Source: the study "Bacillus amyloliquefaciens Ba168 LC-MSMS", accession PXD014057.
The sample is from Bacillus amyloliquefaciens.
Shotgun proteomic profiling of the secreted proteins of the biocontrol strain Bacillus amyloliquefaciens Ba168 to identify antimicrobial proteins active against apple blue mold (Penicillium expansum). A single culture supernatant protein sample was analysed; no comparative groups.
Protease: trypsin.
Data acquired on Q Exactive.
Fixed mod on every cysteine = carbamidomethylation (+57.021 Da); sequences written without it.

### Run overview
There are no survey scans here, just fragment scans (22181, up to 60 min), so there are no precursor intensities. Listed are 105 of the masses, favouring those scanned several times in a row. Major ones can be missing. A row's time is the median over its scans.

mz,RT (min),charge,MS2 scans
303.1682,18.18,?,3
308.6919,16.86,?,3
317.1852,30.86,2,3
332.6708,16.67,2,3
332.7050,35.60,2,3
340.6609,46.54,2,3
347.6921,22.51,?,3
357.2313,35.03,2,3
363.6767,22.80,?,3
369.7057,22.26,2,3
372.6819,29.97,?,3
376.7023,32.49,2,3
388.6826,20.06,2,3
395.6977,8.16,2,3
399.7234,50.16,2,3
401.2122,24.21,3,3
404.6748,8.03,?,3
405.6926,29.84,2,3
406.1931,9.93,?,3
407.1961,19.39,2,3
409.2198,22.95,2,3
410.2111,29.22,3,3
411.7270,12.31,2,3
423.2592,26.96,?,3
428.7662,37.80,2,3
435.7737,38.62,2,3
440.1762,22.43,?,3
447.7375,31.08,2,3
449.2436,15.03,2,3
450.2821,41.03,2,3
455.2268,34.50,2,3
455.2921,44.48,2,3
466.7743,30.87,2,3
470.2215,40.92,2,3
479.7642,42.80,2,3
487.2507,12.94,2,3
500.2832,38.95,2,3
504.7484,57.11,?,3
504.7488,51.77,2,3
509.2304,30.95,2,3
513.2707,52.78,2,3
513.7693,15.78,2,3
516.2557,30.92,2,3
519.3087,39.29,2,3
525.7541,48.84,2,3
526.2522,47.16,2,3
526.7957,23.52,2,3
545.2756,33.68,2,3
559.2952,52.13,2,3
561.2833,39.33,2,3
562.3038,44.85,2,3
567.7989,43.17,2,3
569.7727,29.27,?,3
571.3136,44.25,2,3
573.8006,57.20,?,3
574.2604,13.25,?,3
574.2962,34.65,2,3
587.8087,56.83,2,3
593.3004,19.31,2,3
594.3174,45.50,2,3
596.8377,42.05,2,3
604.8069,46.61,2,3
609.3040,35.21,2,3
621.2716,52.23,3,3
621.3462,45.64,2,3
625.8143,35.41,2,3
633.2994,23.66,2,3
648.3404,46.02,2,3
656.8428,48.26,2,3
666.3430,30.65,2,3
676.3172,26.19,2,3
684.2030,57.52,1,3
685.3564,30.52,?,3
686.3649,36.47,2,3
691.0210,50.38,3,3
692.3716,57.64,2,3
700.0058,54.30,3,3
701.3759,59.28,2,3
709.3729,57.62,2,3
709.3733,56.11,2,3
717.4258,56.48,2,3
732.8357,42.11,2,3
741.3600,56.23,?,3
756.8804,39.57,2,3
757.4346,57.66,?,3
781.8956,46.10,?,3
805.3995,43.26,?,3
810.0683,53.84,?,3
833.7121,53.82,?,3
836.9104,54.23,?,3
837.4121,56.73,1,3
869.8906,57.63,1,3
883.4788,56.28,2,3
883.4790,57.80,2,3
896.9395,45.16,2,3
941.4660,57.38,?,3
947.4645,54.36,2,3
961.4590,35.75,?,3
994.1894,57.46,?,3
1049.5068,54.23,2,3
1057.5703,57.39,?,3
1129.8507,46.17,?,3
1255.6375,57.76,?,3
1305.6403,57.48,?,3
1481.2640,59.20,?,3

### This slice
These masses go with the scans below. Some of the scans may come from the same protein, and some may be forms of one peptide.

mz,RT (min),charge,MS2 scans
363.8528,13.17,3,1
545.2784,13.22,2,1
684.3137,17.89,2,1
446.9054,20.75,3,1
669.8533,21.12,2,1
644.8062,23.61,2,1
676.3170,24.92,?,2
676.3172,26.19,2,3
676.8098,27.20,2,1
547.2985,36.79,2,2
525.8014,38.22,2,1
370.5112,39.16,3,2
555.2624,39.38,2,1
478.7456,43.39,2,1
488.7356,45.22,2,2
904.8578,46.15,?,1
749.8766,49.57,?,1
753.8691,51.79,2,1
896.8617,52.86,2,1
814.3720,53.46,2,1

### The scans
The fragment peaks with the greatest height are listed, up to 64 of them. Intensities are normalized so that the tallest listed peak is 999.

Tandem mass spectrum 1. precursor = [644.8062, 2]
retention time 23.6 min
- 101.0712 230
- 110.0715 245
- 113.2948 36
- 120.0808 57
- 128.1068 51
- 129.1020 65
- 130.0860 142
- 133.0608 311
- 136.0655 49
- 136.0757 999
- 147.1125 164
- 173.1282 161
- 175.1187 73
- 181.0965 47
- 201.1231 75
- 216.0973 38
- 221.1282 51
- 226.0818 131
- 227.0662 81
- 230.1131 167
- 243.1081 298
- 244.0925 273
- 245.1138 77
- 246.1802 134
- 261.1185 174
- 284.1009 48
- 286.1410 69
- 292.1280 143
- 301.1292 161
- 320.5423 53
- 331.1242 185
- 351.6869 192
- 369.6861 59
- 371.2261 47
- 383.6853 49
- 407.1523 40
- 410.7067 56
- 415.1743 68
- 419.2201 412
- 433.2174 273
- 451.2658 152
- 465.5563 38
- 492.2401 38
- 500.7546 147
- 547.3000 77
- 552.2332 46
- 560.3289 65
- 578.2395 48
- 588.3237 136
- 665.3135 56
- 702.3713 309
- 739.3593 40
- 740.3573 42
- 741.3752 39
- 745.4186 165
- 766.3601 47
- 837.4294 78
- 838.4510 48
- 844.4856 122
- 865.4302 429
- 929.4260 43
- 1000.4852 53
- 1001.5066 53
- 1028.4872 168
Best match: unidentified

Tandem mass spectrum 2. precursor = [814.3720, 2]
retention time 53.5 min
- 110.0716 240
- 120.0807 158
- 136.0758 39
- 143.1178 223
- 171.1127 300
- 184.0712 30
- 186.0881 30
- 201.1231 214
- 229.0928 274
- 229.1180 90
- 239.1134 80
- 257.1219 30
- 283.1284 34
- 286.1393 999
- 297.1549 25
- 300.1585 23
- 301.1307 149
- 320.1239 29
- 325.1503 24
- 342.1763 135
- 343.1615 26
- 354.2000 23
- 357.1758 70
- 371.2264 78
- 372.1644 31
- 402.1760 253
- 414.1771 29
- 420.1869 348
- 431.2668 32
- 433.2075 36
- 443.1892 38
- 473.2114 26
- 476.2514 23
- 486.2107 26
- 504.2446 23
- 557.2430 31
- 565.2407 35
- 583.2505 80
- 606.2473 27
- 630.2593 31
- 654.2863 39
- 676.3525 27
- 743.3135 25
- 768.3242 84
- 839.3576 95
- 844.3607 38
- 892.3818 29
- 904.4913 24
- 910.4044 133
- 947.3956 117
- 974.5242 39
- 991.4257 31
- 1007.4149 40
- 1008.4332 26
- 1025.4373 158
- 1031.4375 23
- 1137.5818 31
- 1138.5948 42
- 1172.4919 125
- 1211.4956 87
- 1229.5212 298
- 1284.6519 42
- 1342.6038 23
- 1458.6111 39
Best match: VADLGFDAANAYHTY
Chance of being right: 0.99
Not ruled out: none
Protein: Beta-glucanase (bglS, D0EFQ1)
Peak assignments:
* 283.1284 = y2
* 420.1869 = y3
* 583.2505 = y4
* 654.2863 = y5
* 768.3242 = y6
* 910.4044 = y8
* 1025.4373 = y9
* 1172.4919 = y10
* 1229.5212 = y11
* 1342.6038 = y12
* 171.1127 = b2
* 286.1393 = b3
* 402.1760 = y3-H2O
* 565.2407 = y4-H2O
* 1007.4149 = y9-H2O
* 143.1178 = a2
* 186.0881 = internal AN
* 201.1231 = internal DL-CO
* 229.1180 = internal DL
* 239.1134 = internal HT
* 257.1219 = internal AAN
* 301.1307 = internal YH
* 320.1239 = internal GFD
* 357.1758 = internal ADLG
* 372.1644 = internal AYH
* 433.2075 = internal DLGF
* 473.2114 = internal AYHT
* 486.2107 = internal NAYH
* 110.0716 = H immonium
* 120.0807 = F immonium
* 136.0758 = Y immonium

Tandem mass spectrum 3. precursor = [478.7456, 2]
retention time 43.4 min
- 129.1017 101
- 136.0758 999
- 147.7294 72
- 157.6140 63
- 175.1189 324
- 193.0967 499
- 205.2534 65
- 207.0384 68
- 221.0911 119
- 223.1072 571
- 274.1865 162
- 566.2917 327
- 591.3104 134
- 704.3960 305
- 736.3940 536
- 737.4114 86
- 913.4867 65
Best match: GYGLYEVR
Chance of being right: 0.98
Not ruled out: none
Protein: Beta-glucanase (bglS, D0EFQ1)
Peak assignments:
* 175.1189 = y1
* 274.1865 = y2
* 566.2917 = y4
* 736.3940 = y6
* 221.0911 = b2
* 193.0967 = a2
* 136.0758 = Y immonium

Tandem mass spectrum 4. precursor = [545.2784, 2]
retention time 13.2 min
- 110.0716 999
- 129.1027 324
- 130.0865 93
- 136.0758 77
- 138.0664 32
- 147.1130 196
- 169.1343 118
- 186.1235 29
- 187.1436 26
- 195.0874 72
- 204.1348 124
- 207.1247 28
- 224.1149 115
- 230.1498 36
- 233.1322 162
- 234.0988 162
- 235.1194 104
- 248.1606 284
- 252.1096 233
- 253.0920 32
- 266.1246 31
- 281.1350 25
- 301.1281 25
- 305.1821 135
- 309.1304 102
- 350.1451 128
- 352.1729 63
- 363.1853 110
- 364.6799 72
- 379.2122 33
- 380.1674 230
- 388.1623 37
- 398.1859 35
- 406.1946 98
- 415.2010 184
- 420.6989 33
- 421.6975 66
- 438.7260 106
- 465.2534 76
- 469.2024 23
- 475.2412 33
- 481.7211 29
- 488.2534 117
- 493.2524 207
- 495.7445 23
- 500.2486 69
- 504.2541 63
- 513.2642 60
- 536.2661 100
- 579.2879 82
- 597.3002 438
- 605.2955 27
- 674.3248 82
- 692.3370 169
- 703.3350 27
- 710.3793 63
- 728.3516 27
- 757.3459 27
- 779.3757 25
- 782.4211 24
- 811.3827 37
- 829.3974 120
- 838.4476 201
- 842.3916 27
Best match: GGHGAIPHDTK
Chance of being right: 0.90
Not ruled out: none
Protein: M20 family metallopeptidase (PV946_11420, A0AAP3YFW8)
Peak assignments:
* 147.1130 = y1
* 248.1606 = y2
* 363.1853 = y3
* 500.2486 = y4
* 597.3002 = y5
* 710.3793 = y6
* 838.4476 = y8
* 488.2534 = y9(2+)
* 252.1096 = b3
* 309.1304 = b4
* 380.1674 = b5
* 493.2524 = b6
* 842.3916 = b9
* 421.6975 = b9(2+)
* 129.1027 = y1-H2O
* 130.0865 = y1-NH3
* 230.1498 = y2-H2O
* 579.2879 = y5-H2O
* 234.0988 = b3-H2O
* 475.2412 = b6-H2O
* 224.1149 = a3
* 281.1350 = a4
* 352.1729 = a5
* 536.2661 = prec-H2O(2+)
* 195.0874 = internal GH
* 207.1247 = internal PH-CO
* 235.1194 = internal PH
* 253.0920 = internal HD
* 266.1246 = internal HGA
* 350.1451 = internal PHD
* 379.2122 = internal HGAI
* 110.0716 = H immonium

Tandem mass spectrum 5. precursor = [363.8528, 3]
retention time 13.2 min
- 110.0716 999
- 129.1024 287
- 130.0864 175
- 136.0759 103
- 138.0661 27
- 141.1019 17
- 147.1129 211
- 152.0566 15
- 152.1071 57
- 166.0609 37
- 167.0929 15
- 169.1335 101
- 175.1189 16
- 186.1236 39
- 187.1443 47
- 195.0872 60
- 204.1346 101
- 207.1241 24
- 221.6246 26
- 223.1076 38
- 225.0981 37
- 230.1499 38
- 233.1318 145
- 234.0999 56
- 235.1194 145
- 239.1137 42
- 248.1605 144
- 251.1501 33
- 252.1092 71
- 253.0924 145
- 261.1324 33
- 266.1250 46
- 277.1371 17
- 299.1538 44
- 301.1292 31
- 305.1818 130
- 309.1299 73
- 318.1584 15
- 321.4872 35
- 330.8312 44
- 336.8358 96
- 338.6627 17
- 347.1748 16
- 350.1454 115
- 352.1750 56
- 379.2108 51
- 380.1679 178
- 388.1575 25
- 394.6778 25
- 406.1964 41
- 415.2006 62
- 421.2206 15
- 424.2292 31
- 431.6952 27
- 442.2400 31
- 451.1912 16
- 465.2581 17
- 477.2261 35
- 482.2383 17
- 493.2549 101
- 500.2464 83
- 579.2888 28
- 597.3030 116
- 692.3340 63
Same neutral mass as scan 4, in a different charge state and at about the same time. Shared peaks include scan 4's b3, b4, b5, b6, y1, y2, y4 and y5.
Best match: GGHGAIPHDTK
Chance of being right: 0.99
Not ruled out: none
Protein: M20 family metallopeptidase (PV946_11420, A0AAP3YFW8)
Peak assignments:
* 147.1129 = y1
* 248.1605 = y2
* 500.2464 = y4
* 597.3030 = y5
* 299.1538 = y5(2+)
* 252.1092 = b3
* 309.1299 = b4
* 380.1679 = b5
* 493.2549 = b6
* 129.1024 = y1-H2O
* 130.0864 = y1-NH3
* 230.1499 = y2-H2O
* 482.2383 = y4-H2O
* 579.2888 = y5-H2O
* 234.0999 = b3-H2O
* 352.1750 = a5
* 465.2581 = a6
* 167.0929 = internal GH-CO
* 195.0872 = internal GH
* 207.1241 = internal PH-CO
* 225.0981 = internal HD-CO
* 235.1194 = internal PH
* 253.0924 = internal HD
* 266.1250 = internal HGA
* 350.1454 = internal PHD
* 379.2108 = internal HGAI
* 451.1912 = internal PHDT
* 110.0716 = H immonium

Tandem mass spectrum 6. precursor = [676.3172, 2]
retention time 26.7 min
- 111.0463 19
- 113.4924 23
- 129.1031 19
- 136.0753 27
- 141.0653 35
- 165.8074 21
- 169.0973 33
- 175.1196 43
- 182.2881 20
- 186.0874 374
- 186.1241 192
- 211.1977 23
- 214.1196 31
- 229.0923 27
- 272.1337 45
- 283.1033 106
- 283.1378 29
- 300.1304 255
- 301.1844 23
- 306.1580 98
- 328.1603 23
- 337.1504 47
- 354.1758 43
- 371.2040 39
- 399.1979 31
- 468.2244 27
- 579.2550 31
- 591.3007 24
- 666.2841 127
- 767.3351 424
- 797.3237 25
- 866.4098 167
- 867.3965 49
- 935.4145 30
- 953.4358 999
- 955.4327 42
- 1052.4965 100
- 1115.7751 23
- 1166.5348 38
Best match: ANNVSVTSSGEMR
Chance of being right: 0.99
Not ruled out: none
Protein: Beta-glucanase (bglS, D0EFQ1)
Peak assignments:
* 175.1196 = y1
* 306.1580 = y2
* 579.2550 = y5
* 666.2841 = y6
* 767.3351 = y7
* 866.4098 = y8
* 953.4358 = y9
* 1052.4965 = y10
* 1166.5348 = y11
* 186.0874 = b2
* 300.1304 = b3
* 399.1979 = b4
* 935.4145 = y9-H2O
* 283.1033 = b3-NH3
* 468.2244 = b5-H2O
* 272.1337 = a3
* 371.2040 = a4
* 186.1241 = internal NV-CO
* 214.1196 = internal NV
* 229.0923 = internal NN
* 328.1603 = internal NNV

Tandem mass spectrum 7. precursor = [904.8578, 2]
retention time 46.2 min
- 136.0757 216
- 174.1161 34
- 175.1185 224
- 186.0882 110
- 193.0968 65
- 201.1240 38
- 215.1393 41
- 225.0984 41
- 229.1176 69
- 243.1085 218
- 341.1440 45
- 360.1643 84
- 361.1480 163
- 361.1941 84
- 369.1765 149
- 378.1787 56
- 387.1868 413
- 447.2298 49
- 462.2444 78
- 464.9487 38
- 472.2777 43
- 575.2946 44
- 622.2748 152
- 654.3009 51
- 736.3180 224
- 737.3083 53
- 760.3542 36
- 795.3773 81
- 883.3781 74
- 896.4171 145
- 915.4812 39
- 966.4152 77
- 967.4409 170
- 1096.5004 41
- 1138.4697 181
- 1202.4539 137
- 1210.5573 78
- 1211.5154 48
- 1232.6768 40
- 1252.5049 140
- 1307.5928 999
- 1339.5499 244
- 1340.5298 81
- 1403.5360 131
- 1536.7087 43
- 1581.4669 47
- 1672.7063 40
Best match: ANGYSNGDM[+15.9949]FNCTWR
Chance of being right: 0.99
Not ruled out: none
Protein: Beta-glucanase (bglS, D0EFQ1)
Peak assignments:
* 175.1185 = y1
* 361.1941 = y2
* 462.2444 = y3
* 622.2748 = y4
* 736.3180 = y5
* 883.3781 = y6
* 1202.4539 = y9
* 1403.5360 = y11
* 186.0882 = b2
* 243.1085 = b3
* 1138.4697 = y9-CH4SO
* 1252.5049 = y10-CH4SO
* 1339.5499 = y11-CH4SO
* 225.0984 = b3-H2O
* 136.0757 = Y immonium

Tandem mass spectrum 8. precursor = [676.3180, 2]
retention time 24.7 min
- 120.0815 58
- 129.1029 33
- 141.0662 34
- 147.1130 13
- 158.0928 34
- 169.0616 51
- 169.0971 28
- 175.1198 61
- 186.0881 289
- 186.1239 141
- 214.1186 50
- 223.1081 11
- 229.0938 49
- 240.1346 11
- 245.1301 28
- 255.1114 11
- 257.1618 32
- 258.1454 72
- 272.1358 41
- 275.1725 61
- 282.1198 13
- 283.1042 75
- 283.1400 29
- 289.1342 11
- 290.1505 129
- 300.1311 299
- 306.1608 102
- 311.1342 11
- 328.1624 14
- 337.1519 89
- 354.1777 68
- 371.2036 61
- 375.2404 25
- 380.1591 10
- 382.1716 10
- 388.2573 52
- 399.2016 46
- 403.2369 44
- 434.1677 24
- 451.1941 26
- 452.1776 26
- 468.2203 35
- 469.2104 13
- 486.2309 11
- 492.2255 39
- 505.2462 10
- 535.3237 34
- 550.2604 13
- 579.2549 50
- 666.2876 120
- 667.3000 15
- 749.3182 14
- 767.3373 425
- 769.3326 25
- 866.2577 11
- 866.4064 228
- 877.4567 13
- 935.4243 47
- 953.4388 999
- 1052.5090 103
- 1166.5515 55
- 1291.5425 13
The same precursor as scan 6, but 2 min earlier. Shared peaks include scan 6's y2, y5, y6, y7, y8, y9, y10 and y11.
Best match: ANNVSVTSSGEMR
Chance of being right: 0.99
Not ruled out: none
Protein: Beta-glucanase (bglS, D0EFQ1)
Peak assignments:
* 175.1198 = y1
* 306.1608 = y2
* 492.2255 = y4
* 579.2549 = y5
* 666.2876 = y6
* 767.3373 = y7
* 866.4064 = y8
* 953.4388 = y9
* 1052.5090 = y10
* 1166.5515 = y11
* 186.0881 = b2
* 300.1311 = b3
* 399.2016 = b4
* 486.2309 = b5
* 289.1342 = y2-NH3
* 935.4243 = y9-H2O
* 169.0616 = b2-NH3
* 282.1198 = b3-H2O
* 283.1042 = b3-NH3
* 382.1716 = b4-NH3
* 468.2203 = b5-H2O
* 469.2104 = b5-NH3
* 158.0928 = a2
* 272.1358 = a3
* 371.2036 = a4
* 186.1239 = internal NV-CO
* 214.1186 = internal NV
* 229.0938 = internal NN
* 328.1624 = internal NNV

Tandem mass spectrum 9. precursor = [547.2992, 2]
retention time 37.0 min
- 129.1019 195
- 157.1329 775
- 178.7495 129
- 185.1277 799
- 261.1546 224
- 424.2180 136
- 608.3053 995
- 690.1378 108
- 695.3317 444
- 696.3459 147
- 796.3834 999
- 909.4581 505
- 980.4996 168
Best match: LALTSPSYNK
Chance of being right: 0.99
Not ruled out: none
Protein: Beta-glucanase (bglS, D0EFQ1)
Peak assignments:
* 261.1546 = y2
* 424.2180 = y3
* 608.3053 = y5
* 695.3317 = y6
* 796.3834 = y7
* 909.4581 = y8
* 980.4996 = y9
* 185.1277 = b2
* 129.1019 = y1-H2O
* 157.1329 = a2

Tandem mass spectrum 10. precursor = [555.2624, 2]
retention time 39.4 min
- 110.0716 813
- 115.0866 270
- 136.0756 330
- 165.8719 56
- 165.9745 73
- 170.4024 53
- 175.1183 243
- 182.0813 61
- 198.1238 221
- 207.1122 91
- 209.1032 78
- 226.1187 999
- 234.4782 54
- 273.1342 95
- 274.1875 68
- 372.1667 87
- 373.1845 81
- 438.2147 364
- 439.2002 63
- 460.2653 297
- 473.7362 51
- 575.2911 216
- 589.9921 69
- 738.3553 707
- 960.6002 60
Best match: YAHYDWVR
Chance of being right: 0.99
Not ruled out: none
Protein: Beta-glucanase (bglS, D0EFQ1)
Peak assignments:
* 175.1183 = y1
* 274.1875 = y2
* 460.2653 = y3
* 575.2911 = y4
* 738.3553 = y5
* 438.2147 = y6(2+)
* 473.7362 = y7(2+)
* 372.1667 = b3
* 207.1122 = a2
* 209.1032 = internal AH
* 110.0716 = H immonium
* 136.0756 = Y immonium

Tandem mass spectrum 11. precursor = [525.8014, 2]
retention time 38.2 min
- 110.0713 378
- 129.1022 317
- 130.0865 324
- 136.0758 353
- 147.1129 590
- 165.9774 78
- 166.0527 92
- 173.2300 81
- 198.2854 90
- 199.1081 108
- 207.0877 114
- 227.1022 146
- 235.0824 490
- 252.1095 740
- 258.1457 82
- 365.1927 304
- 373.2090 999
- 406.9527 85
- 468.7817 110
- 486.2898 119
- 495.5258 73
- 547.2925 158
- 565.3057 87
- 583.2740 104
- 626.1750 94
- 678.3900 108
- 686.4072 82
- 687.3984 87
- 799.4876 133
Best match: NHLSILPEK
Chance of being right: 0.99
Not ruled out: none
Protein: Iron chaperone (PV946_11265, A0AAP3YEN2)
Peak assignments:
* 147.1129 = y1
* 373.2090 = y3
* 486.2898 = y4
* 686.4072 = y6
* 799.4876 = y7
* 468.7817 = y8(2+)
* 252.1095 = b2
* 365.1927 = b3
* 565.3057 = b5
* 678.3900 = b6
* 129.1022 = y1-H2O
* 130.0865 = y1-NH3
* 258.1457 = y2-H2O
* 235.0824 = b2-NH3
* 547.2925 = b5-H2O
* 199.1081 = internal PE-CO
* 227.1022 = internal PE
* 110.0713 = H immonium

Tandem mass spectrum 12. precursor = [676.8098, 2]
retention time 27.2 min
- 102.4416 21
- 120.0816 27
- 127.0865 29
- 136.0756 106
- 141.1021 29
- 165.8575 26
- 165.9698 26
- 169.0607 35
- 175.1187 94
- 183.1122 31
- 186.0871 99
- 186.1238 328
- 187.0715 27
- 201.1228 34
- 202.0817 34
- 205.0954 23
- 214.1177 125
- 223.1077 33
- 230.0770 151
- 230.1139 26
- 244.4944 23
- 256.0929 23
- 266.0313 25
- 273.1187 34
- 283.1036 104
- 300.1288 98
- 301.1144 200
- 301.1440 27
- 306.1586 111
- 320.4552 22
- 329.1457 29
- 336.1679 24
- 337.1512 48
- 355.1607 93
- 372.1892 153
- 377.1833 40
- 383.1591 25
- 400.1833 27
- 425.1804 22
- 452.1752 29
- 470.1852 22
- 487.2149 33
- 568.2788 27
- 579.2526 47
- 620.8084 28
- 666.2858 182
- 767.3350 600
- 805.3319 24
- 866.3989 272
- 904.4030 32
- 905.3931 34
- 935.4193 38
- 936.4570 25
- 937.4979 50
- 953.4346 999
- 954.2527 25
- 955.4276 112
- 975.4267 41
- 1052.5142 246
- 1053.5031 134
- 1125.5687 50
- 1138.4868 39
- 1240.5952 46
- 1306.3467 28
Against scan 8, the neutral mass is about 0.98 Da heavier. Shared peaks include that scan's y1, y2, y5, y6, y7, y8, y9 and y10. Shifted by that mass: that scan's b3 to 301.1144, b4 to 400.1833, b5 to 487.2149.
Best match: ANN[+0.9840]VSVTSSGEMR
Chance of being right: 0.60
Not ruled out: AN[+0.9840]NVSVTSSGEMR 0.35
Localization is not certain.
Protein: Beta-glucanase (bglS, D0EFQ1)
Peak assignments, taking the likeliest candidate:
* 175.1187 = y1
* 306.1586 = y2
* 579.2526 = y5
* 666.2858 = y6
* 767.3350 = y7
* 866.3989 = y8
* 953.4346 = y9
* 1052.5142 = y10
* 186.0871 = b2
* 301.1144 = b3
* 400.1833 = b4
* 487.2149 = b5
* 935.4193 = y9-H2O
* 169.0607 = b2-NH3
* 283.1036 = b3-H2O
* 383.1591 = b4-NH3
* 470.1852 = b5-NH3
* 273.1187 = a3
* 372.1892 = a4
* 183.1122 = internal VT-H2O
* 187.0715 = internal GE
* 201.1228 = internal VT
* 202.0817 = internal NN[+0.9840]-CO
* 230.0770 = internal NN[+0.9840]
* 329.1457 = internal NN[+0.9840]V

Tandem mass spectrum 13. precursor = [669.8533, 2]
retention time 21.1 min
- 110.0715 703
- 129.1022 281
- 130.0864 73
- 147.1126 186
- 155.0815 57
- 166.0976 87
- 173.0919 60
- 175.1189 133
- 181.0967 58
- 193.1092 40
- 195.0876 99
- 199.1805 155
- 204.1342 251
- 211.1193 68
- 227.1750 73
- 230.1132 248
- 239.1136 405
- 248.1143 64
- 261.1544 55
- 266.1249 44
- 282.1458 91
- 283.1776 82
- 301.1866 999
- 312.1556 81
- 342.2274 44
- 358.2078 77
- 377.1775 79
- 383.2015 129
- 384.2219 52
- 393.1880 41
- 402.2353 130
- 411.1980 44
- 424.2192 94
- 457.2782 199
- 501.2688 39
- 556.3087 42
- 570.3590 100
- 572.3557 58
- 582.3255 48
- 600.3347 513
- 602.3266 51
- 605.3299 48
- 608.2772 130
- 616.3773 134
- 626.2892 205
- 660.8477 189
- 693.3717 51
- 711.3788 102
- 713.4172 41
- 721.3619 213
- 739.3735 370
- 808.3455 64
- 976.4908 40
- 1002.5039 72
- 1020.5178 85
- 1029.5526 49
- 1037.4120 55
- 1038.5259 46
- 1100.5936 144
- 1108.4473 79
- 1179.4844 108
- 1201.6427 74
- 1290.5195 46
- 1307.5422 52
Best match: HTATSQIPTTPGK
Chance of being right: 0.99
Not ruled out: none
Protein: Beta-glucanase (bglS, D0EFQ1)
Peak assignments:
* 147.1126 = y1
* 204.1342 = y2
* 301.1866 = y3
* 402.2353 = y4
* 600.3347 = y6
* 713.4172 = y7
* 1029.5526 = y10
* 1100.5936 = y11
* 1201.6427 = y12
* 239.1136 = b2
* 411.1980 = b4
* 626.2892 = b6
* 739.3735 = b7
* 1038.5259 = b10
* 129.1022 = y1-H2O
* 130.0864 = y1-NH3
* 283.1776 = y3-H2O
* 384.2219 = y4-H2O
* 582.3255 = y6-H2O
* 393.1880 = b4-H2O
* 608.2772 = b6-H2O
* 721.3619 = b7-H2O
* 1020.5178 = b10-H2O
* 211.1193 = a2
* 383.2015 = a4
* 711.3788 = a7
* 660.8477 = prec-H2O(2+)
* 155.0815 = internal PG
* 173.0919 = internal TA
* 110.0715 = H immonium

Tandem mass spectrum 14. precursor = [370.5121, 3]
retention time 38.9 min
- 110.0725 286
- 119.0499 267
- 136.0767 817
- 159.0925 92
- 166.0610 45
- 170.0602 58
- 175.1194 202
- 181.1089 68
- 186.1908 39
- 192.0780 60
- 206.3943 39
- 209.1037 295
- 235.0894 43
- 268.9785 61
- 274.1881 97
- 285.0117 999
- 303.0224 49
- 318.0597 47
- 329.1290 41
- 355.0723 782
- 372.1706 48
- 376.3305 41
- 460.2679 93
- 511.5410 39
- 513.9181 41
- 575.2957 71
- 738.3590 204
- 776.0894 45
The same neutral mass as scan 10, at another charge and at about the same time. The peaks in common include that scan's b3, y1, y2, y3, y4 and y5.
Best match: YAHYDWVR
Chance of being right: 0.90
Not ruled out: none
Protein: Beta-glucanase (bglS, D0EFQ1)
Peak assignments:
* 175.1194 = y1
* 274.1881 = y2
* 460.2679 = y3
* 575.2957 = y4
* 738.3590 = y5
* 372.1706 = b3
* 110.0725 = H immonium
* 136.0767 = Y immonium
* 159.0925 = W immonium

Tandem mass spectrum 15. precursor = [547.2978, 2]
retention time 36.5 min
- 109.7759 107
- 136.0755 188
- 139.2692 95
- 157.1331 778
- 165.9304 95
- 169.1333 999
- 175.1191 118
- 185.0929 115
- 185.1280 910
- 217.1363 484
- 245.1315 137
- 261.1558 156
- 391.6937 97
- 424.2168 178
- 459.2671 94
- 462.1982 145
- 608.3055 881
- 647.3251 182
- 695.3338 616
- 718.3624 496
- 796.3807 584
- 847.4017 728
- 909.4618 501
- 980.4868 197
The same precursor as scan 9. Shared peaks include scan 9's b2, y2, y3, y5, y6, y7, y8 and y9.
Best match: LALTSPSYNK
Chance of being right: 0.99
Not ruled out: none
Protein: Beta-glucanase (bglS, D0EFQ1)
Peak assignments:
* 261.1558 = y2
* 424.2168 = y3
* 608.3055 = y5
* 695.3338 = y6
* 796.3807 = y7
* 909.4618 = y8
* 980.4868 = y9
* 185.1280 = b2
* 157.1331 = a2
* 185.0929 = internal SP
* 462.1982 = internal PSYN
* 136.0755 = Y immonium
Likely interfering peptide: LMEAGMNVAR, charge 2, m/z 546.27; its peaks: y1 175.1191, b2 245.1315, y4 459.2671, y6 647.3251, y7 718.3624, y8 847.4017

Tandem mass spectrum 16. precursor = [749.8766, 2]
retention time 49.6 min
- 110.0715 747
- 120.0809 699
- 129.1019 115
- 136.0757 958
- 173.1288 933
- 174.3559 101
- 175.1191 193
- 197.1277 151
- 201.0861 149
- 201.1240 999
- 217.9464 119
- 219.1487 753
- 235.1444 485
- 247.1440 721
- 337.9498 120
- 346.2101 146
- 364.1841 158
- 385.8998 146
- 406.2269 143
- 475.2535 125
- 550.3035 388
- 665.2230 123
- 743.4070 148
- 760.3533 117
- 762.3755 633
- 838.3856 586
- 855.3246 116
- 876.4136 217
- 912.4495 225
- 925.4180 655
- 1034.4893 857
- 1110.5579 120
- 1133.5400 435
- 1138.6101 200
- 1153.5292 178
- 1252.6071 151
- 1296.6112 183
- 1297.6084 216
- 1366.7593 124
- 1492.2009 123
Best match: VFVEVSPDGYTTGK
Chance of being right: 0.90
Not ruled out: none
Protein: ABC transporter substrate-binding protein (BKP66_09275, A0AAP7N9K0)
Peak assignments:
* 406.2269 = y4
* 838.3856 = y8
* 925.4180 = y9
* 1153.5292 = y11
* 1252.6071 = y12
* 247.1440 = b2
* 346.2101 = b3
* 475.2535 = b4
* 129.1019 = y1-H2O
* 912.4495 = b9-H2O
* 219.1487 = a2
* 120.0809 = F immonium
* 136.0757 = Y immonium

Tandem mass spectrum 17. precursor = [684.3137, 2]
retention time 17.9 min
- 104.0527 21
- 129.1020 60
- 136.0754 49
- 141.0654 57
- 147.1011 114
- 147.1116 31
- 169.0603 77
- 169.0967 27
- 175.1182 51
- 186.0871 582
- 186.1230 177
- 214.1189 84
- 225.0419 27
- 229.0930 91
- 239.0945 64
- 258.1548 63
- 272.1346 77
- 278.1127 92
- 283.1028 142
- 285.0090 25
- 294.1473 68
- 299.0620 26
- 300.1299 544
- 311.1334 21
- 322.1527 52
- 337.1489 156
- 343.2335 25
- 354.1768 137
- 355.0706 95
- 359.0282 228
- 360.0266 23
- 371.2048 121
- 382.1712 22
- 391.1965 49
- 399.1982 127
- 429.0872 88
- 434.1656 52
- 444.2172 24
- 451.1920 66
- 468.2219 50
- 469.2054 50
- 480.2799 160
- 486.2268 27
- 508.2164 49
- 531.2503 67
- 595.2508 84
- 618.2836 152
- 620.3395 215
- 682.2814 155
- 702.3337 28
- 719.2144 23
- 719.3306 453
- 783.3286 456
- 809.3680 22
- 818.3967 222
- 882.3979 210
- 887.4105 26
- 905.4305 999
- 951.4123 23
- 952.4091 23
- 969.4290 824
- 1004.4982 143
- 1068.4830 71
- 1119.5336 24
Relative to scan 8, the neutral mass is about 15.99 Da heavier. Shared peaks include scan 8's b2, b3, b4, b5 and y1. Moved by the same mass: that scan's y2 to 322.1527, y4 to 508.2164, y5 to 595.2508, y6 to 682.2814, y7 to 783.3286.
Best match: ANNVSVTSSGEM[+15.9949]R
Chance of being right: 0.99
Not ruled out: none
Protein: Beta-glucanase (bglS, D0EFQ1)
Peak assignments:
* 175.1182 = y1
* 322.1527 = y2
* 451.1920 = y3
* 508.2164 = y4
* 595.2508 = y5
* 682.2814 = y6
* 783.3286 = y7
* 882.3979 = y8
* 969.4290 = y9
* 186.0871 = b2
* 300.1299 = b3
* 399.1982 = b4
* 486.2268 = b5
* 258.1548 = y2-CH4SO
* 434.1656 = y3-NH3
* 444.2172 = y4-CH4SO
* 531.2503 = y5-CH4SO
* 618.2836 = y6-CH4SO
* 719.3306 = y7-CH4SO
* 818.3967 = y8-CH4SO
* 905.4305 = y9-CH4SO
* 951.4123 = y9-H2O
* 952.4091 = y9-NH3
* 1004.4982 = y10-CH4SO
* 169.0603 = b2-NH3
* 283.1028 = b3-NH3
* 382.1712 = b4-NH3
* 468.2219 = b5-H2O
* 469.2054 = b5-NH3
* 272.1346 = a3
* 371.2048 = a4
* 186.1230 = internal NV-CO
* 214.1189 = internal NV
* 229.0930 = internal NN
* 104.0527 = M immonium

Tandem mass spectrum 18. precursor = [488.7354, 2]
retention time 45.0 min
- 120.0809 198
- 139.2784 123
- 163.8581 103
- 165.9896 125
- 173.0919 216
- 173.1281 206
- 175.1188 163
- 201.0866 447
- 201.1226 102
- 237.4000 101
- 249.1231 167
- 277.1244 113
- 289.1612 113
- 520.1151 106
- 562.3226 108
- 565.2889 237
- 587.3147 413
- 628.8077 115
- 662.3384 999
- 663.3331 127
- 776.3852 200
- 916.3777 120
Best match: AENPGFWR
Chance of being right: 0.99
Not ruled out: none
Protein: Iron chaperone (PV946_11265, A0AAP3YEN2)
Peak assignments:
* 175.1188 = y1
* 565.2889 = y4
* 662.3384 = y5
* 776.3852 = y6
* 201.0866 = b2
* 173.0919 = a2
* 120.0809 = F immonium

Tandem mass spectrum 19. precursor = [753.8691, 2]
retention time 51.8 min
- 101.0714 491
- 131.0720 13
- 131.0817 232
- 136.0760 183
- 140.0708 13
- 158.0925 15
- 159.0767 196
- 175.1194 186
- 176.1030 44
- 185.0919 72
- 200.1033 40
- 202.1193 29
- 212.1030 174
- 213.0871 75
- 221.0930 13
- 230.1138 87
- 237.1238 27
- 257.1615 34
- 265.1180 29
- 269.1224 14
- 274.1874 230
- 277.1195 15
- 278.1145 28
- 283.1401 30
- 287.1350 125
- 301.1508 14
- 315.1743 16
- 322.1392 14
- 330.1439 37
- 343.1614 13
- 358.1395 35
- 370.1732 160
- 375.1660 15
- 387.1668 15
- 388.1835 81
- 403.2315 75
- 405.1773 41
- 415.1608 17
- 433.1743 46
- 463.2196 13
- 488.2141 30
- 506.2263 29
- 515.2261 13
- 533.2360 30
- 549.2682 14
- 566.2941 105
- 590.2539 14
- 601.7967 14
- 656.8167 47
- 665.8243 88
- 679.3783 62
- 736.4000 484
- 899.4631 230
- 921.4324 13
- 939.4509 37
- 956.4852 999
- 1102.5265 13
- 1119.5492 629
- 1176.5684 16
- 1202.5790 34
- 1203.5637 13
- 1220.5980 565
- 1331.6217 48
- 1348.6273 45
Relative to scan 3, the neutral mass is about 550.25 Da heavier. Recurring here: that scan's y1, y2, y4 and y6.
Best match: SAQTYGYGLYEVR
Chance of being right: 0.90
Not ruled out: none
Protein: Beta-glucanase (bglS, D0EFQ1)
Peak assignments:
* 175.1194 = y1
* 274.1874 = y2
* 403.2315 = y3
* 566.2941 = y4
* 679.3783 = y5
* 736.4000 = y6
* 899.4631 = y7
* 956.4852 = y8
* 1119.5492 = y9
* 1220.5980 = y10
* 159.0767 = b2
* 287.1350 = b3
* 388.1835 = b4
* 158.0925 = y1-NH3
* 257.1615 = y2-NH3
* 549.2682 = y4-NH3
* 939.4509 = y8-NH3
* 1102.5265 = y9-NH3
* 1202.5790 = y10-H2O
* 1203.5637 = y10-NH3
* 601.7967 = y10-H2O(2+)
* 1331.6217 = y11-NH3
* 665.8243 = y11-H2O(2+)
* 269.1224 = b3-H2O
* 370.1732 = b4-H2O
* 533.2360 = b5-H2O
* 590.2539 = b6-H2O
* 131.0817 = a2
* 200.1033 = internal AQ
* 202.1193 = internal QT-CO
* 212.1030 = internal QT-H2O
* 221.0930 = internal YG
* 230.1138 = internal QT
* 237.1238 = internal TY-CO
* 265.1180 = internal TY
* 278.1145 = internal GYG
* 283.1401 = internal AQT-H2O
* 301.1508 = internal AQT
* 322.1392 = internal TYG
* 463.2196 = internal GLYE
* 101.0714 = Q immonium
* 136.0760 = Y immonium

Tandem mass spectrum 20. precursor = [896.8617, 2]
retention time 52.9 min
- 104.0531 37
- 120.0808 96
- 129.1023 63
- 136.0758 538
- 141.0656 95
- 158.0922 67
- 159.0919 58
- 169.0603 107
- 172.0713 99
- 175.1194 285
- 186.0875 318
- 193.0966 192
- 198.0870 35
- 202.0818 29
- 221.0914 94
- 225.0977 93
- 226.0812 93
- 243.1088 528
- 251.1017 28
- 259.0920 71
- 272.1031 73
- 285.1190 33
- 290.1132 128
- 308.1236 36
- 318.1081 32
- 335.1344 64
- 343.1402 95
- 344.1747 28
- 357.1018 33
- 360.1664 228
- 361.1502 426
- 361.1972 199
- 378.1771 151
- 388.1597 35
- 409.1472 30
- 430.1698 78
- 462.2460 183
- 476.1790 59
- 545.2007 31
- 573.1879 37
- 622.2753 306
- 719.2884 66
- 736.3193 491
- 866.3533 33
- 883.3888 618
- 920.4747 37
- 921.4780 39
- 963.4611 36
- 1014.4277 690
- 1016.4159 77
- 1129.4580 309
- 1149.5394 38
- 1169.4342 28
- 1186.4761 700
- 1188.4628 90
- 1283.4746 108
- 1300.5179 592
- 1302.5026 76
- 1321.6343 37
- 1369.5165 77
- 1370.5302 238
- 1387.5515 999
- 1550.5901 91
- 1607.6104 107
Compared with scan 7, this peptide measures about 15.99 Da lighter. The peaks in common include that scan's b2, b3, y1, y2, y3, y4, y5 and y6. Shifted by that mass: scan 7's y9 to 1186.4761, y11 to 1387.5515.
Best match: ANGYSNGDMFNCTWR
Chance of being right: 0.99
Not ruled out: none
Protein: Beta-glucanase (bglS, D0EFQ1)
Peak assignments:
* 175.1194 = y1
* 361.1972 = y2
* 462.2460 = y3
* 622.2753 = y4
* 736.3193 = y5
* 883.3888 = y6
* 1014.4277 = y7
* 1129.4580 = y8
* 1186.4761 = y9
* 1300.5179 = y10
* 1387.5515 = y11
* 186.0875 = b2
* 243.1088 = b3
* 344.1747 = y2-NH3
* 719.2884 = y5-NH3
* 866.3533 = y6-NH3
* 1370.5302 = y11-NH3
* 169.0603 = b2-NH3
* 225.0977 = b3-H2O
* 226.0812 = b3-NH3
* 388.1597 = b4-H2O
* 476.1790 = b5-NH3
* 158.0922 = a2
* 172.0713 = internal NG
* 193.0966 = internal GY-CO
* 202.0818 = internal SN
* 221.0914 = internal GY
* 251.1017 = internal YS
* 290.1132 = internal GYS-H2O
* 308.1236 = internal GYS
* 335.1344 = internal NGY
* 104.0531 = M immonium
* 120.0808 = F immonium
* 136.0758 = Y immonium
* 159.0919 = W immonium

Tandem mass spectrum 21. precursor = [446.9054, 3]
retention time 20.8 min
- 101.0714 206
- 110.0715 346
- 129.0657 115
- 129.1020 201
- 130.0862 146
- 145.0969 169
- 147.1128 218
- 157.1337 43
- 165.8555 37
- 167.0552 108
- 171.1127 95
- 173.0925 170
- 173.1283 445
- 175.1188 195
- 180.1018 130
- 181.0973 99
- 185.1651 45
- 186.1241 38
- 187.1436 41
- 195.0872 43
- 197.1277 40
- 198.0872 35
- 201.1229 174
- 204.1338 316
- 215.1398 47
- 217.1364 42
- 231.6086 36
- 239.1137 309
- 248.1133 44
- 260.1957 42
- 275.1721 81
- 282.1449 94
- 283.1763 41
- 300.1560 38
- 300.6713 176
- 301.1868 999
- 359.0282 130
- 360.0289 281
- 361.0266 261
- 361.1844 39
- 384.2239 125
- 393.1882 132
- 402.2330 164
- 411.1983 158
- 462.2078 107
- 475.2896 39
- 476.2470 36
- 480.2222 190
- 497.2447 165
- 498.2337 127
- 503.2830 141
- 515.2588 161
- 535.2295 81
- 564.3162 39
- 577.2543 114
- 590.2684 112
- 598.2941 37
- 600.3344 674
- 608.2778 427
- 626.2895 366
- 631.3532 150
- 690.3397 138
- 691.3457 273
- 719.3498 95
The same neutral mass as scan 13, at another charge and at about the same time. Recurring here: scan 13's b2, b4, b6, y1, y2, y3, y4 and y6.
Best match: HTATSQIPTTPGK
Chance of being right: 0.99
Not ruled out: none
Protein: Beta-glucanase (bglS, D0EFQ1)
Peak assignments:
* 147.1128 = y1
* 204.1338 = y2
* 301.1868 = y3
* 402.2330 = y4
* 503.2830 = y5
* 600.3344 = y6
* 300.6713 = y6(2+)
* 239.1137 = b2
* 411.1983 = b4
* 498.2337 = b5
* 626.2895 = b6
* 129.1020 = y1-H2O
* 130.0862 = y1-NH3
* 186.1241 = y2-H2O
* 283.1763 = y3-H2O
* 384.2239 = y4-H2O
* 393.1882 = b4-H2O
* 480.2222 = b5-H2O
* 608.2778 = b6-H2O
* 361.1844 = b7-H2O(2+)
* 598.2941 = a6
* 145.0969 = internal TA-CO
* 173.0925 = internal TA
* 282.1449 = internal PTT-H2O
* 300.1560 = internal PTT
* 101.0714 = Q immonium
* 110.0715 = H immonium

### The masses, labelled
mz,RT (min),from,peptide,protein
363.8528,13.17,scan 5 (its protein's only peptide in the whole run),GGHGAIPHDTK,M20 family metallopeptidase (A0AAP3YFW8) (rests on one peptide)
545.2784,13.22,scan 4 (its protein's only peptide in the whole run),GGHGAIPHDTK,M20 family metallopeptidase (A0AAP3YFW8) (rests on one peptide)
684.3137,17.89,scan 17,ANNVSVTSSGEM[+15.9949]R,bglS
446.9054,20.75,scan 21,HTATSQIPTTPGK,bglS
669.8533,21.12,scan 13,HTATSQIPTTPGK,bglS
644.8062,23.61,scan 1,unknown,-
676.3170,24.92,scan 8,ANNVSVTSSGEMR,bglS
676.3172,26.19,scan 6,ANNVSVTSSGEMR,bglS
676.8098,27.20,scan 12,ANN[+0.9840]VSVTSSGEMR (site uncertain),bglS
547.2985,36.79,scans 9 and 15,LALTSPSYNK,bglS
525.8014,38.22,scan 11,NHLSILPEK,Iron chaperone (A0AAP3YEN2)
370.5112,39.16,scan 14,YAHYDWVR,bglS
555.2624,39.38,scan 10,YAHYDWVR,bglS
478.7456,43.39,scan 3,GYGLYEVR,bglS
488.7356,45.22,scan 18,AENPGFWR,Iron chaperone (A0AAP3YEN2)
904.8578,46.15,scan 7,ANGYSNGDM[+15.9949]FNCTWR,bglS
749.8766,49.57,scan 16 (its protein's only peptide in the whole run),VFVEVSPDGYTTGK,ABC transporter substrate-binding protein (A0AAP7N9K0) (rests on one peptide)
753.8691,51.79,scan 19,SAQTYGYGLYEVR,bglS
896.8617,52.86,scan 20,ANGYSNGDMFNCTWR,bglS
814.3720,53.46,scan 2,VADLGFDAANAYHTY,bglS

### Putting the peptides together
- Scans 2, 3, 6, 7, 8, 9, 10, 12, 13, 14, 15, 17, 19, 20 and 21: 8 peptides of Beta-glucanase (bglS, D0EFQ1). These scans cover residues 50-87, 95-107, 162-176, 195-207 and 232-239 of its 243 residues.
- Scans 11 and 18: 2 peptides of Iron chaperone (PV946_11265, A0AAP3YEN2). These scans cover residues 60-68 and 115-122 of its 122 residues.